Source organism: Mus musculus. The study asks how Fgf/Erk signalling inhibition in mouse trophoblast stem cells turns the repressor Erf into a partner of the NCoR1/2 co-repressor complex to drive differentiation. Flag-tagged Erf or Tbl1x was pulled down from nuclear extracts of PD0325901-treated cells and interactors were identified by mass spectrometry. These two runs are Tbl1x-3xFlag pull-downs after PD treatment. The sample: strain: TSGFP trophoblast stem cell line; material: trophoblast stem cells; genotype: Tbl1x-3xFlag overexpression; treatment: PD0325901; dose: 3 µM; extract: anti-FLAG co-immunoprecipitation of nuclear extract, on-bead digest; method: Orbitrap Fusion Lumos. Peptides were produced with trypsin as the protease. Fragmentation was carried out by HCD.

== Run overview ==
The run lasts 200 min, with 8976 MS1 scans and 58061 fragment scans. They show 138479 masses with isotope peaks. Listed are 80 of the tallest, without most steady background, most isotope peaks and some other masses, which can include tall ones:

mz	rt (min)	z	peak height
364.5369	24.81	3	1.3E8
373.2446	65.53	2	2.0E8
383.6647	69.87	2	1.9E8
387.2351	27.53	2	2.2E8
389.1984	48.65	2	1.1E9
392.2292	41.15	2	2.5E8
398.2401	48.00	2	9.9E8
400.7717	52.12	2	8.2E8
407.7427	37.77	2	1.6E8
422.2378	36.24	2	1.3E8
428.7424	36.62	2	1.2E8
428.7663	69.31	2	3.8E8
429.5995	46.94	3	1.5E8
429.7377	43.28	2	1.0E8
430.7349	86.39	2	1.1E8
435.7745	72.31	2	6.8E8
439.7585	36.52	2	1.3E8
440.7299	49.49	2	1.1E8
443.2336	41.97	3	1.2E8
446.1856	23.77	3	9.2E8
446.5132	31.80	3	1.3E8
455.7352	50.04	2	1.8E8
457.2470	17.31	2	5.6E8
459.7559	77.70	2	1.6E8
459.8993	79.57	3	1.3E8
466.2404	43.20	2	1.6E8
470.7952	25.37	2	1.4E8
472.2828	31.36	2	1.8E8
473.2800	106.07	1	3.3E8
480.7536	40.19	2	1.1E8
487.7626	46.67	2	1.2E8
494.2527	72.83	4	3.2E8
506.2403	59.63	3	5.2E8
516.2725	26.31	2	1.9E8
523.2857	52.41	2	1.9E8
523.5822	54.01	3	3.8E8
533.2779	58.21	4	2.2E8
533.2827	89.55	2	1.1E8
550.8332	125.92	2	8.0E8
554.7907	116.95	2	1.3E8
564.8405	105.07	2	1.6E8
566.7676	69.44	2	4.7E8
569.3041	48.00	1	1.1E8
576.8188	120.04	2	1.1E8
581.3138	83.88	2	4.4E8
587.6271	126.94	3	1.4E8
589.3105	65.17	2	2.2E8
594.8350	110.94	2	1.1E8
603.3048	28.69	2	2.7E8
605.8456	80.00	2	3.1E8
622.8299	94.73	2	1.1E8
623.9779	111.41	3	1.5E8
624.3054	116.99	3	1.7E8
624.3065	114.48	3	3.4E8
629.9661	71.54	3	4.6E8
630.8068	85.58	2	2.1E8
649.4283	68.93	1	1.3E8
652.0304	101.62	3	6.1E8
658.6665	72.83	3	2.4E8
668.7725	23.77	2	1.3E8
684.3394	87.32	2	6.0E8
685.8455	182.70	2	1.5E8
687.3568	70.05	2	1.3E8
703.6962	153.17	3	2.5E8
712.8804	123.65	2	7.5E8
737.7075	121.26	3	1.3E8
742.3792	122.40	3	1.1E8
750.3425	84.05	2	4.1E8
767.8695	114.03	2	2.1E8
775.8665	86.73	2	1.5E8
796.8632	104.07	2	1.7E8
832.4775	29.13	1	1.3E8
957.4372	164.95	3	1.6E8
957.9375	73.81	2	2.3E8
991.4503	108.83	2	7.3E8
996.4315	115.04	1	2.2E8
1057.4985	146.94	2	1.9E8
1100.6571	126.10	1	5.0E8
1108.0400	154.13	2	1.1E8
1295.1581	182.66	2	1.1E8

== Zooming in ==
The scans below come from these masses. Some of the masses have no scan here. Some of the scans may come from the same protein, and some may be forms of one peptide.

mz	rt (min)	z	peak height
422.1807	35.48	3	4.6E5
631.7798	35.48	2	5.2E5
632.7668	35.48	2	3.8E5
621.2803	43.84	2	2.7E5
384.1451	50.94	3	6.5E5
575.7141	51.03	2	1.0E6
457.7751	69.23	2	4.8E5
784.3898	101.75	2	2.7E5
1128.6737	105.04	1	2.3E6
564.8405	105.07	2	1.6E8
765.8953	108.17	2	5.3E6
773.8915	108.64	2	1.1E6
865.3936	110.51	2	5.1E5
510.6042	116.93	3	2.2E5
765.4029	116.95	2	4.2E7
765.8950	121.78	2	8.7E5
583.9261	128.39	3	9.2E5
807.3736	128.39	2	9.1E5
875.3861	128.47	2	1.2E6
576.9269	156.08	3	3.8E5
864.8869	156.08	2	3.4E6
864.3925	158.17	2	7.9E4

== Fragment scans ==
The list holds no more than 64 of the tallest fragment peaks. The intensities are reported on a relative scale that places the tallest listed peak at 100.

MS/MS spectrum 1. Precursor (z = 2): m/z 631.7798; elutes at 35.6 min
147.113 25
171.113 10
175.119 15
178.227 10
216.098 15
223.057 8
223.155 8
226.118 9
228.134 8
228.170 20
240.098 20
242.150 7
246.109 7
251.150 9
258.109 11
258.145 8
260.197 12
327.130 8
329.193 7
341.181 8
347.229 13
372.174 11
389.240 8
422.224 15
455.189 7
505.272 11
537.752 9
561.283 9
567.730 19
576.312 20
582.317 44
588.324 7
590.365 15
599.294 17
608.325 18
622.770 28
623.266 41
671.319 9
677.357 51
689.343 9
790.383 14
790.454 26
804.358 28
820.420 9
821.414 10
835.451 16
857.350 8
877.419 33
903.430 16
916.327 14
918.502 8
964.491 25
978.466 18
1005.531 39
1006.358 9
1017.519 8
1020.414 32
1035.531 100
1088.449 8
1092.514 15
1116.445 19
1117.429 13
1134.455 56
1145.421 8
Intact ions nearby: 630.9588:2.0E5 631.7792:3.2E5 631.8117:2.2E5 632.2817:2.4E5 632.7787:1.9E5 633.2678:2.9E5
Peptide: KNYEDEDSLK with a sodium ion in place of a proton (+21.982 Da) (unlocalised) (0.90)
From: DNA topoisomerase 2-alpha (Top2a, Q01320)
Labelled peaks:
1134.455: y9
623.266: precursor-NH3^2
1020.414: y8
622.770: precursor-H2O^2
147.113: y1
1116.445: b9
567.730: y9^2
916.327: b7
1117.429: y9-NH3
347.229: y3
260.197: y2
226.118: b2-NH3
857.350: y7
1088.449: a9

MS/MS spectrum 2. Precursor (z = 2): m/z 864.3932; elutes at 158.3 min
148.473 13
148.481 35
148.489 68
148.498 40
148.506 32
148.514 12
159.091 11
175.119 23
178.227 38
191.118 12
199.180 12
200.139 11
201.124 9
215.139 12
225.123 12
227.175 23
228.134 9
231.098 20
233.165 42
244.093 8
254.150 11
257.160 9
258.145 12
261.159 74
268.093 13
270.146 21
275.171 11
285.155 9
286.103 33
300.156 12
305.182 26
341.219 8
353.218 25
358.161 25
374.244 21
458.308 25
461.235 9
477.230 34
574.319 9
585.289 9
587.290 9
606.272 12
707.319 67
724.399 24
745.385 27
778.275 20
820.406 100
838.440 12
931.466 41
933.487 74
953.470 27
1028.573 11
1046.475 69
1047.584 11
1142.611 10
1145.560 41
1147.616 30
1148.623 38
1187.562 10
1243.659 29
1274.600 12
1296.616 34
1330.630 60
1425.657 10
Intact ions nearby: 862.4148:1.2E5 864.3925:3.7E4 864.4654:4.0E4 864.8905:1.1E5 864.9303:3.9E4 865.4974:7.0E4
Peptide: NSTEC[+45.9877]TLILTEGDSAK (0.99)
From: DNA topoisomerase 2-alpha (Top2a, Q01320)
Labelled peaks:
820.406: y8
933.487: y9
707.319: y7
1148.623: y11+i
1296.616: y12
477.230: y5
286.103: b3-NH3
1147.616: y11
305.182: y3
778.275: b7-NH3
606.272: y6
200.139: y2-H2O
1425.657: y13
201.124: y2-NH3
Likely co-fragmented peptide: ELGVGQVDWGDDLGLR/2 at m/z 864.93, with y1 175.119, b3 300.156, y4 458.308, y7 745.385, y8 931.466, y10 1145.560, y12 1330.630

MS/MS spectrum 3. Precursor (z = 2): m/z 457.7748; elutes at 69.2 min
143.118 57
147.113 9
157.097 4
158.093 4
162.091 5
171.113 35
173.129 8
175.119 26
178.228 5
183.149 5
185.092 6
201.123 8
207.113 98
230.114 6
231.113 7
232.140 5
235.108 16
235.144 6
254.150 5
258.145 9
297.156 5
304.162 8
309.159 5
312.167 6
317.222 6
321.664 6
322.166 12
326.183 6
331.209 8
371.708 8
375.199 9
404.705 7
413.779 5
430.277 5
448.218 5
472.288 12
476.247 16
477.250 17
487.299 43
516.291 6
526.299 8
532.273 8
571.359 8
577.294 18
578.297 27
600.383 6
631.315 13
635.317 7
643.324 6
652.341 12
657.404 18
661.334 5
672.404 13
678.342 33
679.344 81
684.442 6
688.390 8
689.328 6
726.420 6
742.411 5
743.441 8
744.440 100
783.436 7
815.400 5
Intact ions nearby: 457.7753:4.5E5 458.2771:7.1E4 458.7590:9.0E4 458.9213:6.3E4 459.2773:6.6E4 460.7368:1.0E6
Peptide: AVSGLGVVGR (0.99)
From: DNA topoisomerase 2-alpha (Top2a, Q01320)
Labelled peaks:
744.440: y8
143.118: a2
487.299: y5
171.113: b2
175.119: y1
657.404: y7
258.145: b3
331.209: y3
600.383: y6
726.420: y8-H2O
430.277: y4
232.140: y2
297.156: b4-H2O
158.093: y1-NH3

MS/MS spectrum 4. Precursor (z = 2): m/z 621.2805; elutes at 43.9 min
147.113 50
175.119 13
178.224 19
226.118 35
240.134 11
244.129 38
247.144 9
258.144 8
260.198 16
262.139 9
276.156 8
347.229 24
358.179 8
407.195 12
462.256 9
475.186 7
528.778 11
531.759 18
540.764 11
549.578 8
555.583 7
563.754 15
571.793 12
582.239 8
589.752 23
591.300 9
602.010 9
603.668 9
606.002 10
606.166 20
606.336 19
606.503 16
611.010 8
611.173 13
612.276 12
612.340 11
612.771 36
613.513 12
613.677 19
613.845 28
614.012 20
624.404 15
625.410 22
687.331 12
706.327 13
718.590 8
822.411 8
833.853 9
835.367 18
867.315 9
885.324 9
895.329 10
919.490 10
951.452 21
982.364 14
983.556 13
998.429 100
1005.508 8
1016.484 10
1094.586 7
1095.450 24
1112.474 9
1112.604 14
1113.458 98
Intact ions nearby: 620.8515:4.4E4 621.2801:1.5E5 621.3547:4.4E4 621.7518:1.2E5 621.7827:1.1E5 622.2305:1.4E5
Relative to scan 1, this peptide measures about 21.00 Da lighter. Recurring here: scan 1's y1, y2 and y3. Moved by the same mass: scan 1's b7 to 895.329, b9 to 1095.450, y9 to 1113.458.
Peptide: KN[+0.9840]YEDEDSLK (0.99)
From: DNA topoisomerase 2-alpha (Top2a, Q01320)
Labelled peaks:
998.429: y8
1113.458: y9
147.113: y1
244.129: b2
612.771: precursor-NH3^2
226.118: b2-H2O
1095.450: b9
347.229: y3
835.367: y7
260.198: y2
982.364: b8
706.327: y6
612.276: precursor-H2O^2
407.195: b3
895.329: b7
591.300: y5
462.256: y4

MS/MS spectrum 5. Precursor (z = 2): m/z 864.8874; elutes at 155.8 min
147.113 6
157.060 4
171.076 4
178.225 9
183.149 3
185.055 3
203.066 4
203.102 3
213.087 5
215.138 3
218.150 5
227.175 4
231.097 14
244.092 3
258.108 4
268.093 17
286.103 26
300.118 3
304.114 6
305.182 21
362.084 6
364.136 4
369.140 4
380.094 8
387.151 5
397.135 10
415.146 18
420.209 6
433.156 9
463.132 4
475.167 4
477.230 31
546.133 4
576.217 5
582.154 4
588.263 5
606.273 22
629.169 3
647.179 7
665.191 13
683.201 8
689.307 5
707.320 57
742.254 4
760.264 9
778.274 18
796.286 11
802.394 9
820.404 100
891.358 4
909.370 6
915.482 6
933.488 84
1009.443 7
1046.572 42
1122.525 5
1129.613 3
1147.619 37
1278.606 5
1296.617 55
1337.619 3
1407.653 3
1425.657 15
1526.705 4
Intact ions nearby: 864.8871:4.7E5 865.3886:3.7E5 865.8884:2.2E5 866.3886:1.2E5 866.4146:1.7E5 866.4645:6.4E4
Compared with scan 2, this peptide measures about 0.99 Da heavier. Shared peaks include that scan's y5, y6, y7, y8, y9, y11, y12 and y13.
Peptide: N[+0.9840]STEC[+45.9877]TLILTEGDSAK (0.99)
From: DNA topoisomerase 2-alpha (Top2a, Q01320)
Labelled peaks:
820.404: y8
933.488: y9
707.320: y7
1296.617: y12
1046.572: y10
1147.619: y11
477.230: y5
286.103: b3-H2O
606.273: y6
305.182: y3
778.274: b7-H2O
415.146: b4-H2O
1425.657: y13
231.097: internal TE
665.191: b6-H2O
796.286: b7
802.394: y8-H2O
433.156: b4
380.094: internal TEC[+45.9877]
683.201: b6
304.114: b3
420.209: y4
362.084: internal TEC[+45.9877]-H2O
915.482: y9-H2O
909.370: b8
147.113: y1
213.087: internal TE-H2O
689.307: y7-H2O
218.150: y2
1278.606: y12-H2O
588.263: y6-H2O
364.136: internal C[+45.9877]TL
582.154: b5
227.175: internal LI
203.066: b2
891.358: b8-H2O
1526.705: y14
1407.653: y13-H2O
1129.613: y11-H2O
203.102: internal TE-CO
215.138: internal TL
185.055: b2-H2O

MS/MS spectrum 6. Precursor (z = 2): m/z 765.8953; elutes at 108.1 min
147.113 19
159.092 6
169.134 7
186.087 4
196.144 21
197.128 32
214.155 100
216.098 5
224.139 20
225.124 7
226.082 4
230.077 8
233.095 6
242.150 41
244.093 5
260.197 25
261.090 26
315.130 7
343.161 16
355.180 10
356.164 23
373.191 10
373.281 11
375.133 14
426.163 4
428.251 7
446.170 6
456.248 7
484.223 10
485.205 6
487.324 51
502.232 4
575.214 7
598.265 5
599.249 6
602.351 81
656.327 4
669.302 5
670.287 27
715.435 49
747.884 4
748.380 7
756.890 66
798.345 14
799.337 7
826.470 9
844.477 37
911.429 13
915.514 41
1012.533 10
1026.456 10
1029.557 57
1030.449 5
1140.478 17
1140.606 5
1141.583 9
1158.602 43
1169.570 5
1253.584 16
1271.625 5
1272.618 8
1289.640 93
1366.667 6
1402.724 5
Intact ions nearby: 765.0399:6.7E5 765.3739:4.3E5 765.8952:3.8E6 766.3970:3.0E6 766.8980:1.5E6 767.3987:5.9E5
Peptide: QIMENAEIN[+0.9840]NIIK (0.98)
From: DNA topoisomerase 2-alpha (Top2a, Q01320) (or a close relative)
Labelled peaks:
214.155: a2
1289.640: y11
602.351: y5
756.890: precursor-H2O^2
1029.557: y9
487.324: y4
715.435: y6
1158.602: y10
242.150: b2
915.514: y8
844.477: y7
670.287: b6-NH3
261.090: internal ME
260.197: y2
356.164: b3-NH3
224.139: b2-H2O
147.113: y1
343.161: internal IN[+0.9840]N
1253.584: b11-H2O
798.345: b7-H2O
375.133: internal MEN
911.429: b8-H2O
373.281: y3
1012.533: y9-NH3
1026.456: b9-H2O
373.191: b3
355.180: b3-H2O
484.223: b4-H2O
1141.583: y10-NH3
826.470: y7-H2O
1272.618: y11-NH3
230.077: internal N[+0.9840]N
315.130: internal ENA
225.124: b2-NH3
456.248: internal IN[+0.9840]NI
799.337: b7-NH3
446.170: internal MENA
599.249: b5-NH3
1366.667: b12-H2O
485.205: b4-NH3
233.095: internal ME-CO
244.093: internal EN
1271.625: y11-H2O
598.265: b5-H2O
1402.724: y12
669.302: b6-H2O
216.098: internal EN-CO
226.082: internal EN-H2O
186.087: internal NA
502.232: b4

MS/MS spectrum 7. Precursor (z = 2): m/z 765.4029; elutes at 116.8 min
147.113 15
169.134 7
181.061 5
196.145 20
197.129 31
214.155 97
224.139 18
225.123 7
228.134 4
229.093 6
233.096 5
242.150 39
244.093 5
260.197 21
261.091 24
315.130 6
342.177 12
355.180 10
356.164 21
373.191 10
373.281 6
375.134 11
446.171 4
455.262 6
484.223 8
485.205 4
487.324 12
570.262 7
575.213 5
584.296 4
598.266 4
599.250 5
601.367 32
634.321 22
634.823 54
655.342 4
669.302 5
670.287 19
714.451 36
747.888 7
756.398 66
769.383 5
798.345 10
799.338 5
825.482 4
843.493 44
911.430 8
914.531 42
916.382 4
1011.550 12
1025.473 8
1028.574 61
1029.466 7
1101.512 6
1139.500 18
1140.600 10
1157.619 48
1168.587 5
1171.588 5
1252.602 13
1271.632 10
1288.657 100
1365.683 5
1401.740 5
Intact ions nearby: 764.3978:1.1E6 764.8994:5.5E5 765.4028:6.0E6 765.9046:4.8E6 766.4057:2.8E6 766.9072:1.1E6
Compared with scan 6, this peptide measures about 0.98 Da lighter. Recurring here: scan 6's b2, b3, y1, y2, y3 and y4. Shifted by that mass: that scan's y5 to 601.367, y6 to 714.451, y7 to 843.493, y8 to 914.531, y9 to 1028.574.
Peptide: QIMENAEINNIIK (0.99)
From: DNA topoisomerase 2-alpha (Top2a, Q01320) (or a close relative)
Labelled peaks:
1288.657: y11
214.155: a2
756.398: precursor-H2O^2
1028.574: y9
1157.619: y10
843.493: y7
914.531: y8
242.150: b2
714.451: y6
601.367: y5
261.091: internal ME
260.197: y2
356.164: b3-NH3
670.287: b6-NH3
224.139: b2-H2O
147.113: y1
1252.602: b11-H2O
342.177: internal INN
1011.550: y9-NH3
487.324: y4
375.134: internal MEN
1271.632: y11-NH3
355.180: b3-H2O
798.345: b7-H2O
1140.600: y10-NH3
373.191: b3
911.430: b8-H2O
1025.473: b9-H2O
484.223: b4-H2O
225.123: b2-NH3
373.281: y3
455.262: internal INNI
315.130: internal ENA
229.093: internal NN
1401.740: y12
233.096: internal ME-CO
1365.683: b12-H2O
599.250: b5-NH3
244.093: internal EN
669.302: b6-H2O
485.205: b4-NH3
228.134: internal IN
825.482: y7-H2O
598.266: b5-H2O
446.171: internal MENA

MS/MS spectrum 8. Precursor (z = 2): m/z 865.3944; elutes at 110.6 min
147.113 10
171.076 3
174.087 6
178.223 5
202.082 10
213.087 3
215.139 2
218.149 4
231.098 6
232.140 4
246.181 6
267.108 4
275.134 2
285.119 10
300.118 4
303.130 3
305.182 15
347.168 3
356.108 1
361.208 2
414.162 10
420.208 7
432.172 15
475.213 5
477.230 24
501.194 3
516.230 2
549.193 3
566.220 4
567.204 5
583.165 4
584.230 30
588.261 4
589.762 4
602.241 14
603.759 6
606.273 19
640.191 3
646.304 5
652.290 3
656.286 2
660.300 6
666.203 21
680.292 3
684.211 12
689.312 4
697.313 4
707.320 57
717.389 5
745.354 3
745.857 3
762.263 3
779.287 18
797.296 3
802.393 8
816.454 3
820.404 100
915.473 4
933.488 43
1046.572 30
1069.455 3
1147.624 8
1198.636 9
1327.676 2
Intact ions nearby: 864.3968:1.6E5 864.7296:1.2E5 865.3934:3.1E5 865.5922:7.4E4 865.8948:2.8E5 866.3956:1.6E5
Against scan 2, the neutral mass is about 2.00 Da heavier. The peaks in common include that scan's y3, y5, y6, y7, y8, y9 and y11.
Peptide: NSTEC[+47.9847]TLILTEGDSAK (0.90)
From: DNA topoisomerase 2-alpha (Top2a, Q01320)
Labelled peaks:
820.404: y8
707.320: y7
933.488: y9
1046.572: y10
477.230: y5
666.203: b6-H2O
606.273: y6
779.287: b7-H2O
305.182: y3
432.172: b4
684.211: b6
285.119: b3-H2O
147.113: y1
414.162: b4-H2O
202.082: b2
1147.624: y11
802.393: y8-H2O
420.208: y4
231.098: internal TE
174.087: a2
588.261: y6-H2O
218.149: y2
583.165: b5
915.473: y9-H2O
689.312: y7-H2O
303.130: b3
213.087: internal TE-H2O
797.296: b7
215.139: internal TL
275.134: a3

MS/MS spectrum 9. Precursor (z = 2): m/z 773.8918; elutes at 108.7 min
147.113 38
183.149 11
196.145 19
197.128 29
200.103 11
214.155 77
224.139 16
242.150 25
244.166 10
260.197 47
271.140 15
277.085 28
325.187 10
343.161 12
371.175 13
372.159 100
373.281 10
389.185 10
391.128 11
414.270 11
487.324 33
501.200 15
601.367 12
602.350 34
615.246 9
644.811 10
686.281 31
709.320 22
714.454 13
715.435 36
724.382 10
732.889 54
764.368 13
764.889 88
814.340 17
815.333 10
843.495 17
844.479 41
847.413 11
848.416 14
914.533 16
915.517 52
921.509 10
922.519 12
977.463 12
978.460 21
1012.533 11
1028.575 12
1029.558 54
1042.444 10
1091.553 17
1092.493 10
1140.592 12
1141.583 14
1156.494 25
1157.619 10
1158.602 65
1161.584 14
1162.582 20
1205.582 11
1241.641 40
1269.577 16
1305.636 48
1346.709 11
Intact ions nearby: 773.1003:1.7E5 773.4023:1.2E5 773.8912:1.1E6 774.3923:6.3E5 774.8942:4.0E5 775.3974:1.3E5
Against scan 6, the neutral mass is about 15.99 Da heavier. Recurring here: scan 6's y3, y4, y5, y6, y7, y8, y9 and y10. Shifted by that mass: scan 6's b3 to 389.185, y11 to 1305.636.
Peptide: QIM[+15.9949]ENAEIN[+0.9840]NIIK (0.95)
From: DNA topoisomerase 2-alpha (Top2a, Q01320) (or a close relative)
Labelled peaks:
372.159: b3-NH3
764.889: precursor-H2O^2
214.155: a2
1158.602: y10
1029.558: y9
915.517: y8
1305.636: y11
260.197: y2
844.479: y7
1241.641: y11-CH4SO
147.113: y1
715.435: y6
602.350: y5
487.324: y4
686.281: b6-NH3
277.085: internal M[+15.9949]E
242.150: b2
1156.494: b10-H2O
814.340: b7-H2O
1269.577: b11-H2O
224.139: b2-H2O
501.200: b4-NH3
1141.583: y10-NH3
371.175: b3-H2O
1140.592: y10-H2O
343.161: internal IN[+0.9840]N
391.128: internal M[+15.9949]EN
1012.533: y9-NH3
373.281: y3
1042.444: b9-H2O
325.187: b3-CH4SO
389.185: b3
644.811: y11-NH3^2
615.246: b5-NH3

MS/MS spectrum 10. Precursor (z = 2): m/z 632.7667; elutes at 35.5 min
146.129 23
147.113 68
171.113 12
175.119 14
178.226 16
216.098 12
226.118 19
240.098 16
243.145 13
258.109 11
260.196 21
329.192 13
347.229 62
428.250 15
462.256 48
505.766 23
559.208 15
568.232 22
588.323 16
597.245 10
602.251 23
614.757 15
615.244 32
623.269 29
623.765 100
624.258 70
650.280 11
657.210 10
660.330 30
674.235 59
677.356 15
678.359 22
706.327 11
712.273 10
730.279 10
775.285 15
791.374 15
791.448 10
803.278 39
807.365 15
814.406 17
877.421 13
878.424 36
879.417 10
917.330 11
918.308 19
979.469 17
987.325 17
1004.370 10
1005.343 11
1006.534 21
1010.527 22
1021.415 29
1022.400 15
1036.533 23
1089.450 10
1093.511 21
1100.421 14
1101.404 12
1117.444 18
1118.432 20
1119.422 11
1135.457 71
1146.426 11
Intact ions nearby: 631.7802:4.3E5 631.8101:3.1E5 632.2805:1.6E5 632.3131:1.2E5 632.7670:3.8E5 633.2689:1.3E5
Compared with scan 1, the neutral mass is about 1.97 Da heavier. The peaks in common include scan 1's y1, y2 and y3. Shifted by that mass: that scan's b7 to 918.308, b9 to 1118.432.
Peptide: KNYEDEDSLK with an aluminium ion in place of three protons (+23.958 Da) (unlocalised) (0.90)
From: DNA topoisomerase 2-alpha (Top2a, Q01320)
Labelled peaks:
623.765: precursor-H2O^2
624.258: precursor-NH3^2
147.113: y1
347.229: y3
674.235: b5
462.256: y4
803.278: b6
260.196: y2
1118.432: b9
226.118: b2-NH3
918.308: b7
987.325: b8-H2O
775.285: a6
559.208: b4
1100.421: b9-H2O
243.145: b2
1101.404: b9-NH3
1005.343: b8
706.327: y6
657.210: b5-NH3
1004.370: y8-H2O

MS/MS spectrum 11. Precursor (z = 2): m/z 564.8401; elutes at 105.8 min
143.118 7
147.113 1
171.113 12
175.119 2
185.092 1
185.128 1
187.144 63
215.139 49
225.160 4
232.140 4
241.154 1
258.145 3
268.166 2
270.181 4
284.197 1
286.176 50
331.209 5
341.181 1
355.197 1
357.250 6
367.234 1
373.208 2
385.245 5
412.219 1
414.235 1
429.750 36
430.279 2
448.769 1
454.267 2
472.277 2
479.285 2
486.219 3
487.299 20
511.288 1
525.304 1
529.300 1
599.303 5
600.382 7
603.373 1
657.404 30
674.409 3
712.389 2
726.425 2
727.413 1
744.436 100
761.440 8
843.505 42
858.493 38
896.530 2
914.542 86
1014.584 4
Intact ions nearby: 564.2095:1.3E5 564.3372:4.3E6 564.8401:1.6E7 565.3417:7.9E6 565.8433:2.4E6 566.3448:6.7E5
Relative to scan 3, this peptide measures about 214.13 Da heavier. Recurring here: that scan's y1, y2, y3, y4, y5, y6, y7 and y8. Shifted by that mass: scan 3's b2 to 385.245 (b4 here), b3 to 472.277 (b5 here).
Peptide: TLAVSGLGVVGR (0.99)
From: DNA topoisomerase 2-alpha (Top2a, Q01320)
Labelled peaks:
744.436: y8
914.542: y10
187.144: a2
286.176: b3
215.139: b2
843.505: y9
657.404: y7
487.299: y5
171.113: internal AV
143.118: internal AV-CO
600.382: y6
357.250: a4
331.209: y3
385.245: b4
232.140: y2
270.181: internal LGV
258.145: internal AVS
430.279: y4
726.425: y8-H2O
175.119: y1
268.166: b3-H2O
896.530: y10-H2O
454.267: b5-H2O
472.277: b5
185.128: internal LA
284.197: internal LAV
367.234: b4-H2O
448.769: y10-H2O^2
511.288: b6-H2O
727.413: y8-NH3
529.300: b6

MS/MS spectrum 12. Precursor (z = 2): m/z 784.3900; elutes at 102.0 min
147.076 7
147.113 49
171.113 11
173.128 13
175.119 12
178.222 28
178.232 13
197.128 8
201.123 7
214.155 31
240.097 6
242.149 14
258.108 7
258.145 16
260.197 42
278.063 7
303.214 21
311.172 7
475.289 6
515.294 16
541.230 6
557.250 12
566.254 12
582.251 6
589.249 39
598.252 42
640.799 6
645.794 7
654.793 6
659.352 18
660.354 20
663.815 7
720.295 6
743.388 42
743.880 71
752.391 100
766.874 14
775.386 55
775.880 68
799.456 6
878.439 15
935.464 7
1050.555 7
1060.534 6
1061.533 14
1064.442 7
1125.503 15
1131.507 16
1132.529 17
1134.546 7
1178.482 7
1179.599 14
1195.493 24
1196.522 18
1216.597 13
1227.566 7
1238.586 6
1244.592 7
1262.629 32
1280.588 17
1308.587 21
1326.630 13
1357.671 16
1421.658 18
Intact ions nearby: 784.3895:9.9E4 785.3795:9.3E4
Relative to scan 9, the neutral mass is about 21.00 Da heavier. Shared peaks include scan 9's b2, y1 and y2. Shifted by that mass: scan 9's y9 to 1050.555, y10 to 1179.599, y11 to 1326.630.
Peptide: QIM[+15.9949]ENAEINNIIK with a sodium ion in place of a proton (+21.982 Da) (unlocalised) (0.90)
From: DNA topoisomerase 2-alpha (Top2a, Q01320) (or a close relative)
Labelled peaks:
752.391: precursor-CH4SO^2
775.880: precursor-NH3^2
775.386: precursor-H2O^2
147.113: y1
260.197: y2
1262.629: y11-CH4SO
214.155: a2
1195.493: b10
1308.587: b11
1421.658: b12
1280.588: a11
1131.507: b10-CH4SO
1357.671: b12-CH4SO
1179.599: y10
242.149: b2
1326.630: y11
1178.482: b10-NH3
1064.442: b9-NH3
1050.555: y9
663.815: y11^2
1244.592: b11-CH4SO

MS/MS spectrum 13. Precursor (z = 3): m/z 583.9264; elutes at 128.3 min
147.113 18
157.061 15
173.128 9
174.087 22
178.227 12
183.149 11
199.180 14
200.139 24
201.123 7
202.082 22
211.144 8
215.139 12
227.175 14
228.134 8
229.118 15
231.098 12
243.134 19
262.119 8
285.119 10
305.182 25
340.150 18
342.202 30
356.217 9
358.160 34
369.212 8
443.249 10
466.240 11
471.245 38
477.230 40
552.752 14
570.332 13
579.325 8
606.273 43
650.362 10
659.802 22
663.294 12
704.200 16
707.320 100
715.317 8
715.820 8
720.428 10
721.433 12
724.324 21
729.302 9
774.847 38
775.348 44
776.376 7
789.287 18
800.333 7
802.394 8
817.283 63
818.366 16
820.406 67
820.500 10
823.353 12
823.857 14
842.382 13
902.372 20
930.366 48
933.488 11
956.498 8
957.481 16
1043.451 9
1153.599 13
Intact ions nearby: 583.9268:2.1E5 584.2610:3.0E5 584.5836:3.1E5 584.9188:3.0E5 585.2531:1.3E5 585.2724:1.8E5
Compared with scan 2, the neutral mass is about 21.99 Da heavier. The peaks in common include that scan's y3, y5, y6, y7, y8 and y9.
Peptide: NSTEC[+45.9877]TLILTEGDSAK with a sodium ion in place of a proton (+21.982 Da) (unlocalised) (0.90)
From: DNA topoisomerase 2-alpha (Top2a, Q01320)
Labelled peaks:
707.320: y7
820.406: y8
817.283: b7
930.366: b8
775.348: y14^2+i
606.273: y6
477.230: y5
774.847: y14^2
305.182: y3
200.139: y2-H2O
174.087: a2
202.082: b2
724.324: y13^2
902.372: a8
147.113: y1
789.287: a7
704.200: b6
818.366: y15^2
227.175: internal LI
199.180: internal LI-CO
215.139: internal TL
231.098: internal TE
933.488: y9
285.119: b3-H2O
1043.451: b9
802.394: y8-H2O
715.820: y13-H2O^2+i
715.317: y13-H2O^2
201.123: y2-NH3

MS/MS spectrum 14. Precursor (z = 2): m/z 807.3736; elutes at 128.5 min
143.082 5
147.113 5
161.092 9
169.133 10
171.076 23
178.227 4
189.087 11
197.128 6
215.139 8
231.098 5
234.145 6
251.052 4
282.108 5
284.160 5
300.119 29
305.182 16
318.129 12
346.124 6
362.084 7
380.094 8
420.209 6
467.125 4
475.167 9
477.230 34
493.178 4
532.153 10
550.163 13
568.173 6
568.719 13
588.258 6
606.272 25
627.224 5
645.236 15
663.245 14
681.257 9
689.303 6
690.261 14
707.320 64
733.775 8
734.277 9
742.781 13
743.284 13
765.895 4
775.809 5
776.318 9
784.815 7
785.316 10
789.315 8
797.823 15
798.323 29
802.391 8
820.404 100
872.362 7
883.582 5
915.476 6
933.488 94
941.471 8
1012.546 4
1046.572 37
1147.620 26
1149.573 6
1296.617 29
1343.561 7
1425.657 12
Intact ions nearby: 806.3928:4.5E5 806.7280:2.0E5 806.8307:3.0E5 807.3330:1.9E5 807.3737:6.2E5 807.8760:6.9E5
Relative to scan 2, this peptide measures about 114.04 Da lighter. The peaks in common include that scan's y5, y6, y7, y8, y9, y11, y12 and y13.
Peptide: STEC[+45.9877]TLILTEGDSAK (0.99)
From: DNA topoisomerase 2-alpha (Top2a, Q01320)
Labelled peaks:
820.404: y8
933.488: y9
707.320: y7
1046.572: y10
477.230: y5
1296.617: y12
300.119: b3-H2O
1147.620: y11
606.272: y6
171.076: b2-H2O
305.182: y3
663.245: b6-H2O
550.163: b5-H2O
318.129: b3
1425.657: y13
189.087: b2
681.257: b6
161.092: a2
215.139: internal TL
802.391: y8-H2O
380.094: internal TEC[+45.9877]
362.084: internal TEC[+45.9877]-H2O
915.476: y9-H2O
568.173: b5
588.258: y6-H2O
420.209: y4
197.128: internal TL-H2O
689.303: y7-H2O
147.113: y1
231.098: internal TE
251.052: internal C[+45.9877]T
493.178: internal EC[+45.9877]TL
467.125: b4

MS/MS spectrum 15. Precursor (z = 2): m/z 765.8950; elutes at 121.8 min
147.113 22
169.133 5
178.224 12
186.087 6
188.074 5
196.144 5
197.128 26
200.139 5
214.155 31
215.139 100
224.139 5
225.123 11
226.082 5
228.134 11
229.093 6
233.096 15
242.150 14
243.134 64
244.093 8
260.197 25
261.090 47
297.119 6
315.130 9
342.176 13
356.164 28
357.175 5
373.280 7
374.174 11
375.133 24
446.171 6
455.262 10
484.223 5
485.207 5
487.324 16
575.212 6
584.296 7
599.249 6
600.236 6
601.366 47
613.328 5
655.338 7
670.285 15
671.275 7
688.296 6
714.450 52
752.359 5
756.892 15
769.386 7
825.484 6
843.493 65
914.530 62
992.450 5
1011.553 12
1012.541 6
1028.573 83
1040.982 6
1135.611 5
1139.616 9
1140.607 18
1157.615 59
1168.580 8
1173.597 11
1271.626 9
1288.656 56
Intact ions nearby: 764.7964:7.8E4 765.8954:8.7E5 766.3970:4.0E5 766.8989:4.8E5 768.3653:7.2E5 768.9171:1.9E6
Same precursor as scan 6, but 14 min later. A modification may sit on another residue here, which would move the fragments between the two sites. The peaks in common include that scan's y1, y2, y3 and y4.
Peptide: Q[+0.9840]IMENAEINNIIK (0.99)
From: DNA topoisomerase 2-alpha (Top2a, Q01320) (or a close relative)
Labelled peaks:
215.139: a2
1028.573: y9
843.493: y7
243.134: b2
914.530: y8
1157.615: y10
1288.656: y11
714.450: y6
601.366: y5
261.090: internal ME
356.164: b3-H2O
260.197: y2
375.133: internal MEN
147.113: y1
487.324: y4
670.285: b6-H2O
756.892: precursor-H2O^2
233.096: internal ME-CO
342.176: internal INN
1011.553: y9-NH3
228.134: internal IN
225.123: b2-H2O
374.174: b3
455.262: internal INNI
315.130: internal ENA
1271.626: y11-NH3
244.093: internal EN
671.275: b6-NH3
373.280: y3
446.171: internal MENA
688.296: b6
600.236: b5-NH3
229.093: internal NN
186.087: internal NA
825.484: y7-H2O
297.119: internal ENA-H2O
599.249: b5-H2O
485.207: b4-H2O
200.139: internal IN-CO
226.082: internal EN-H2O
357.175: internal EIN

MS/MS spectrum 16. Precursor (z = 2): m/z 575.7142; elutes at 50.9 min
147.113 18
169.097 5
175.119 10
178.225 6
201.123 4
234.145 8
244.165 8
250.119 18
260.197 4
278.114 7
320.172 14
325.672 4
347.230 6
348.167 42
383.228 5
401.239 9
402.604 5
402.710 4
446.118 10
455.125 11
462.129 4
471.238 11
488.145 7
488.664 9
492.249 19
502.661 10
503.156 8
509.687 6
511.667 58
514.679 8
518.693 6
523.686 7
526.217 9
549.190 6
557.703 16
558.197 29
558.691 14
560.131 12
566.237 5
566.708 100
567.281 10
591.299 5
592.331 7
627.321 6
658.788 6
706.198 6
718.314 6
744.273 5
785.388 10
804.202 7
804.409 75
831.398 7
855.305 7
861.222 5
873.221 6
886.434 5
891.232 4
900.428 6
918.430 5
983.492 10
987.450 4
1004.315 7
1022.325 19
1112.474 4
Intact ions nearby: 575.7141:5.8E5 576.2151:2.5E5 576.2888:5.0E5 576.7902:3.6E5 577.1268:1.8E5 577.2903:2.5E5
Compared with scan 4, the neutral mass is about 91.13 Da lighter. Shared peaks include scan 4's y1, y2, y3 and y5. Shifted by that mass: that scan's b7 to 804.202 (b6 here), b8 to 891.232 (b7 here), b9 to 1004.315 (b8 here).
Peptide: NYEDEDSLK and a calcium ion in place of two protons (+37.947 Da), position not fixed by the fragments (0.90)
From: DNA topoisomerase 2-alpha (Top2a, Q01320)
Labelled peaks:
566.708: precursor-H2O^2
147.113: y1
250.119: a2
560.131: b4
278.114: b2
855.305: y7-H2O
804.202: b6
1004.315: b8
518.693: y8^2
347.230: y3
509.687: y8-H2O^2
873.221: b7-H2O
744.273: y6
591.299: y5
260.197: y2
891.232: b7

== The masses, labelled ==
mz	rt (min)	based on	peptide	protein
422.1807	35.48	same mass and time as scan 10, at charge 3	KNYEDEDSLK + an aluminium ion in place of three protons (+23.958 Da) (site open)	Top2a
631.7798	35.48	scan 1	KNYEDEDSLK + a sodium ion in place of a proton (+21.982 Da) (site open)	Top2a
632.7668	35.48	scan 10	KNYEDEDSLK with an aluminium ion in place of three protons (+23.958 Da) (unlocalised)	Top2a
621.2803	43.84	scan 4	KN[+0.9840]YEDEDSLK	Top2a
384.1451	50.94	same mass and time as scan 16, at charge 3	NYEDEDSLK plus a calcium ion in place of two protons (+37.947 Da), site not determined	Top2a
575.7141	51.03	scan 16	NYEDEDSLK with a calcium ion in place of two protons (+37.947 Da) (unlocalised)	Top2a
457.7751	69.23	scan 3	AVSGLGVVGR	Top2a
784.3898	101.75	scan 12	QIM[+15.9949]ENAEINNIIK + a sodium ion in place of a proton (+21.982 Da) (site open)	Top2a (or a close relative)
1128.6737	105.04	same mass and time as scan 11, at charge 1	TLAVSGLGVVGR	Top2a
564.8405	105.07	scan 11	TLAVSGLGVVGR	Top2a
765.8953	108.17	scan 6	QIMENAEIN[+0.9840]NIIK	Top2a (or a close relative)
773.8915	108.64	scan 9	QIM[+15.9949]ENAEIN[+0.9840]NIIK	Top2a (or a close relative)
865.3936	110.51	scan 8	NSTEC[+47.9847]TLILTEGDSAK	Top2a
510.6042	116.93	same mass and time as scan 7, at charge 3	QIMENAEINNIIK	Top2a (or a close relative)
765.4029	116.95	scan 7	QIMENAEINNIIK	Top2a (or a close relative)
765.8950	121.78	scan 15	Q[+0.9840]IMENAEINNIIK	Top2a (or a close relative)
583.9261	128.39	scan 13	NSTEC[+45.9877]TLILTEGDSAK with a sodium ion in place of a proton (+21.982 Da); the site is not settled	Top2a
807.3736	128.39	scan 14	STEC[+45.9877]TLILTEGDSAK	Top2a
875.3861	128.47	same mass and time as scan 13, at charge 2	NSTEC[+45.9877]TLILTEGDSAK and a sodium ion in place of a proton (+21.982 Da), position not fixed by the fragments	Top2a
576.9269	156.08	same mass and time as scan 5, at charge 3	N[+0.9840]STEC[+45.9877]TLILTEGDSAK	Top2a
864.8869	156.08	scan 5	N[+0.9840]STEC[+45.9877]TLILTEGDSAK	Top2a
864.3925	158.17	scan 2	NSTEC[+45.9877]TLILTEGDSAK	Top2a

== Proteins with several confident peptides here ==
- Scans 1, 2, 3, 4, 5, 6, 7, 8, 9, 10, 11, 12, 13, 14, 15 and 16: 7 peptides of DNA topoisomerase 2-alpha (Top2a, Q01320). These scans cover residues 450-477, 499-511 and 519-528 of its 1528 residues. 1 of the peptides could also come from a close relative.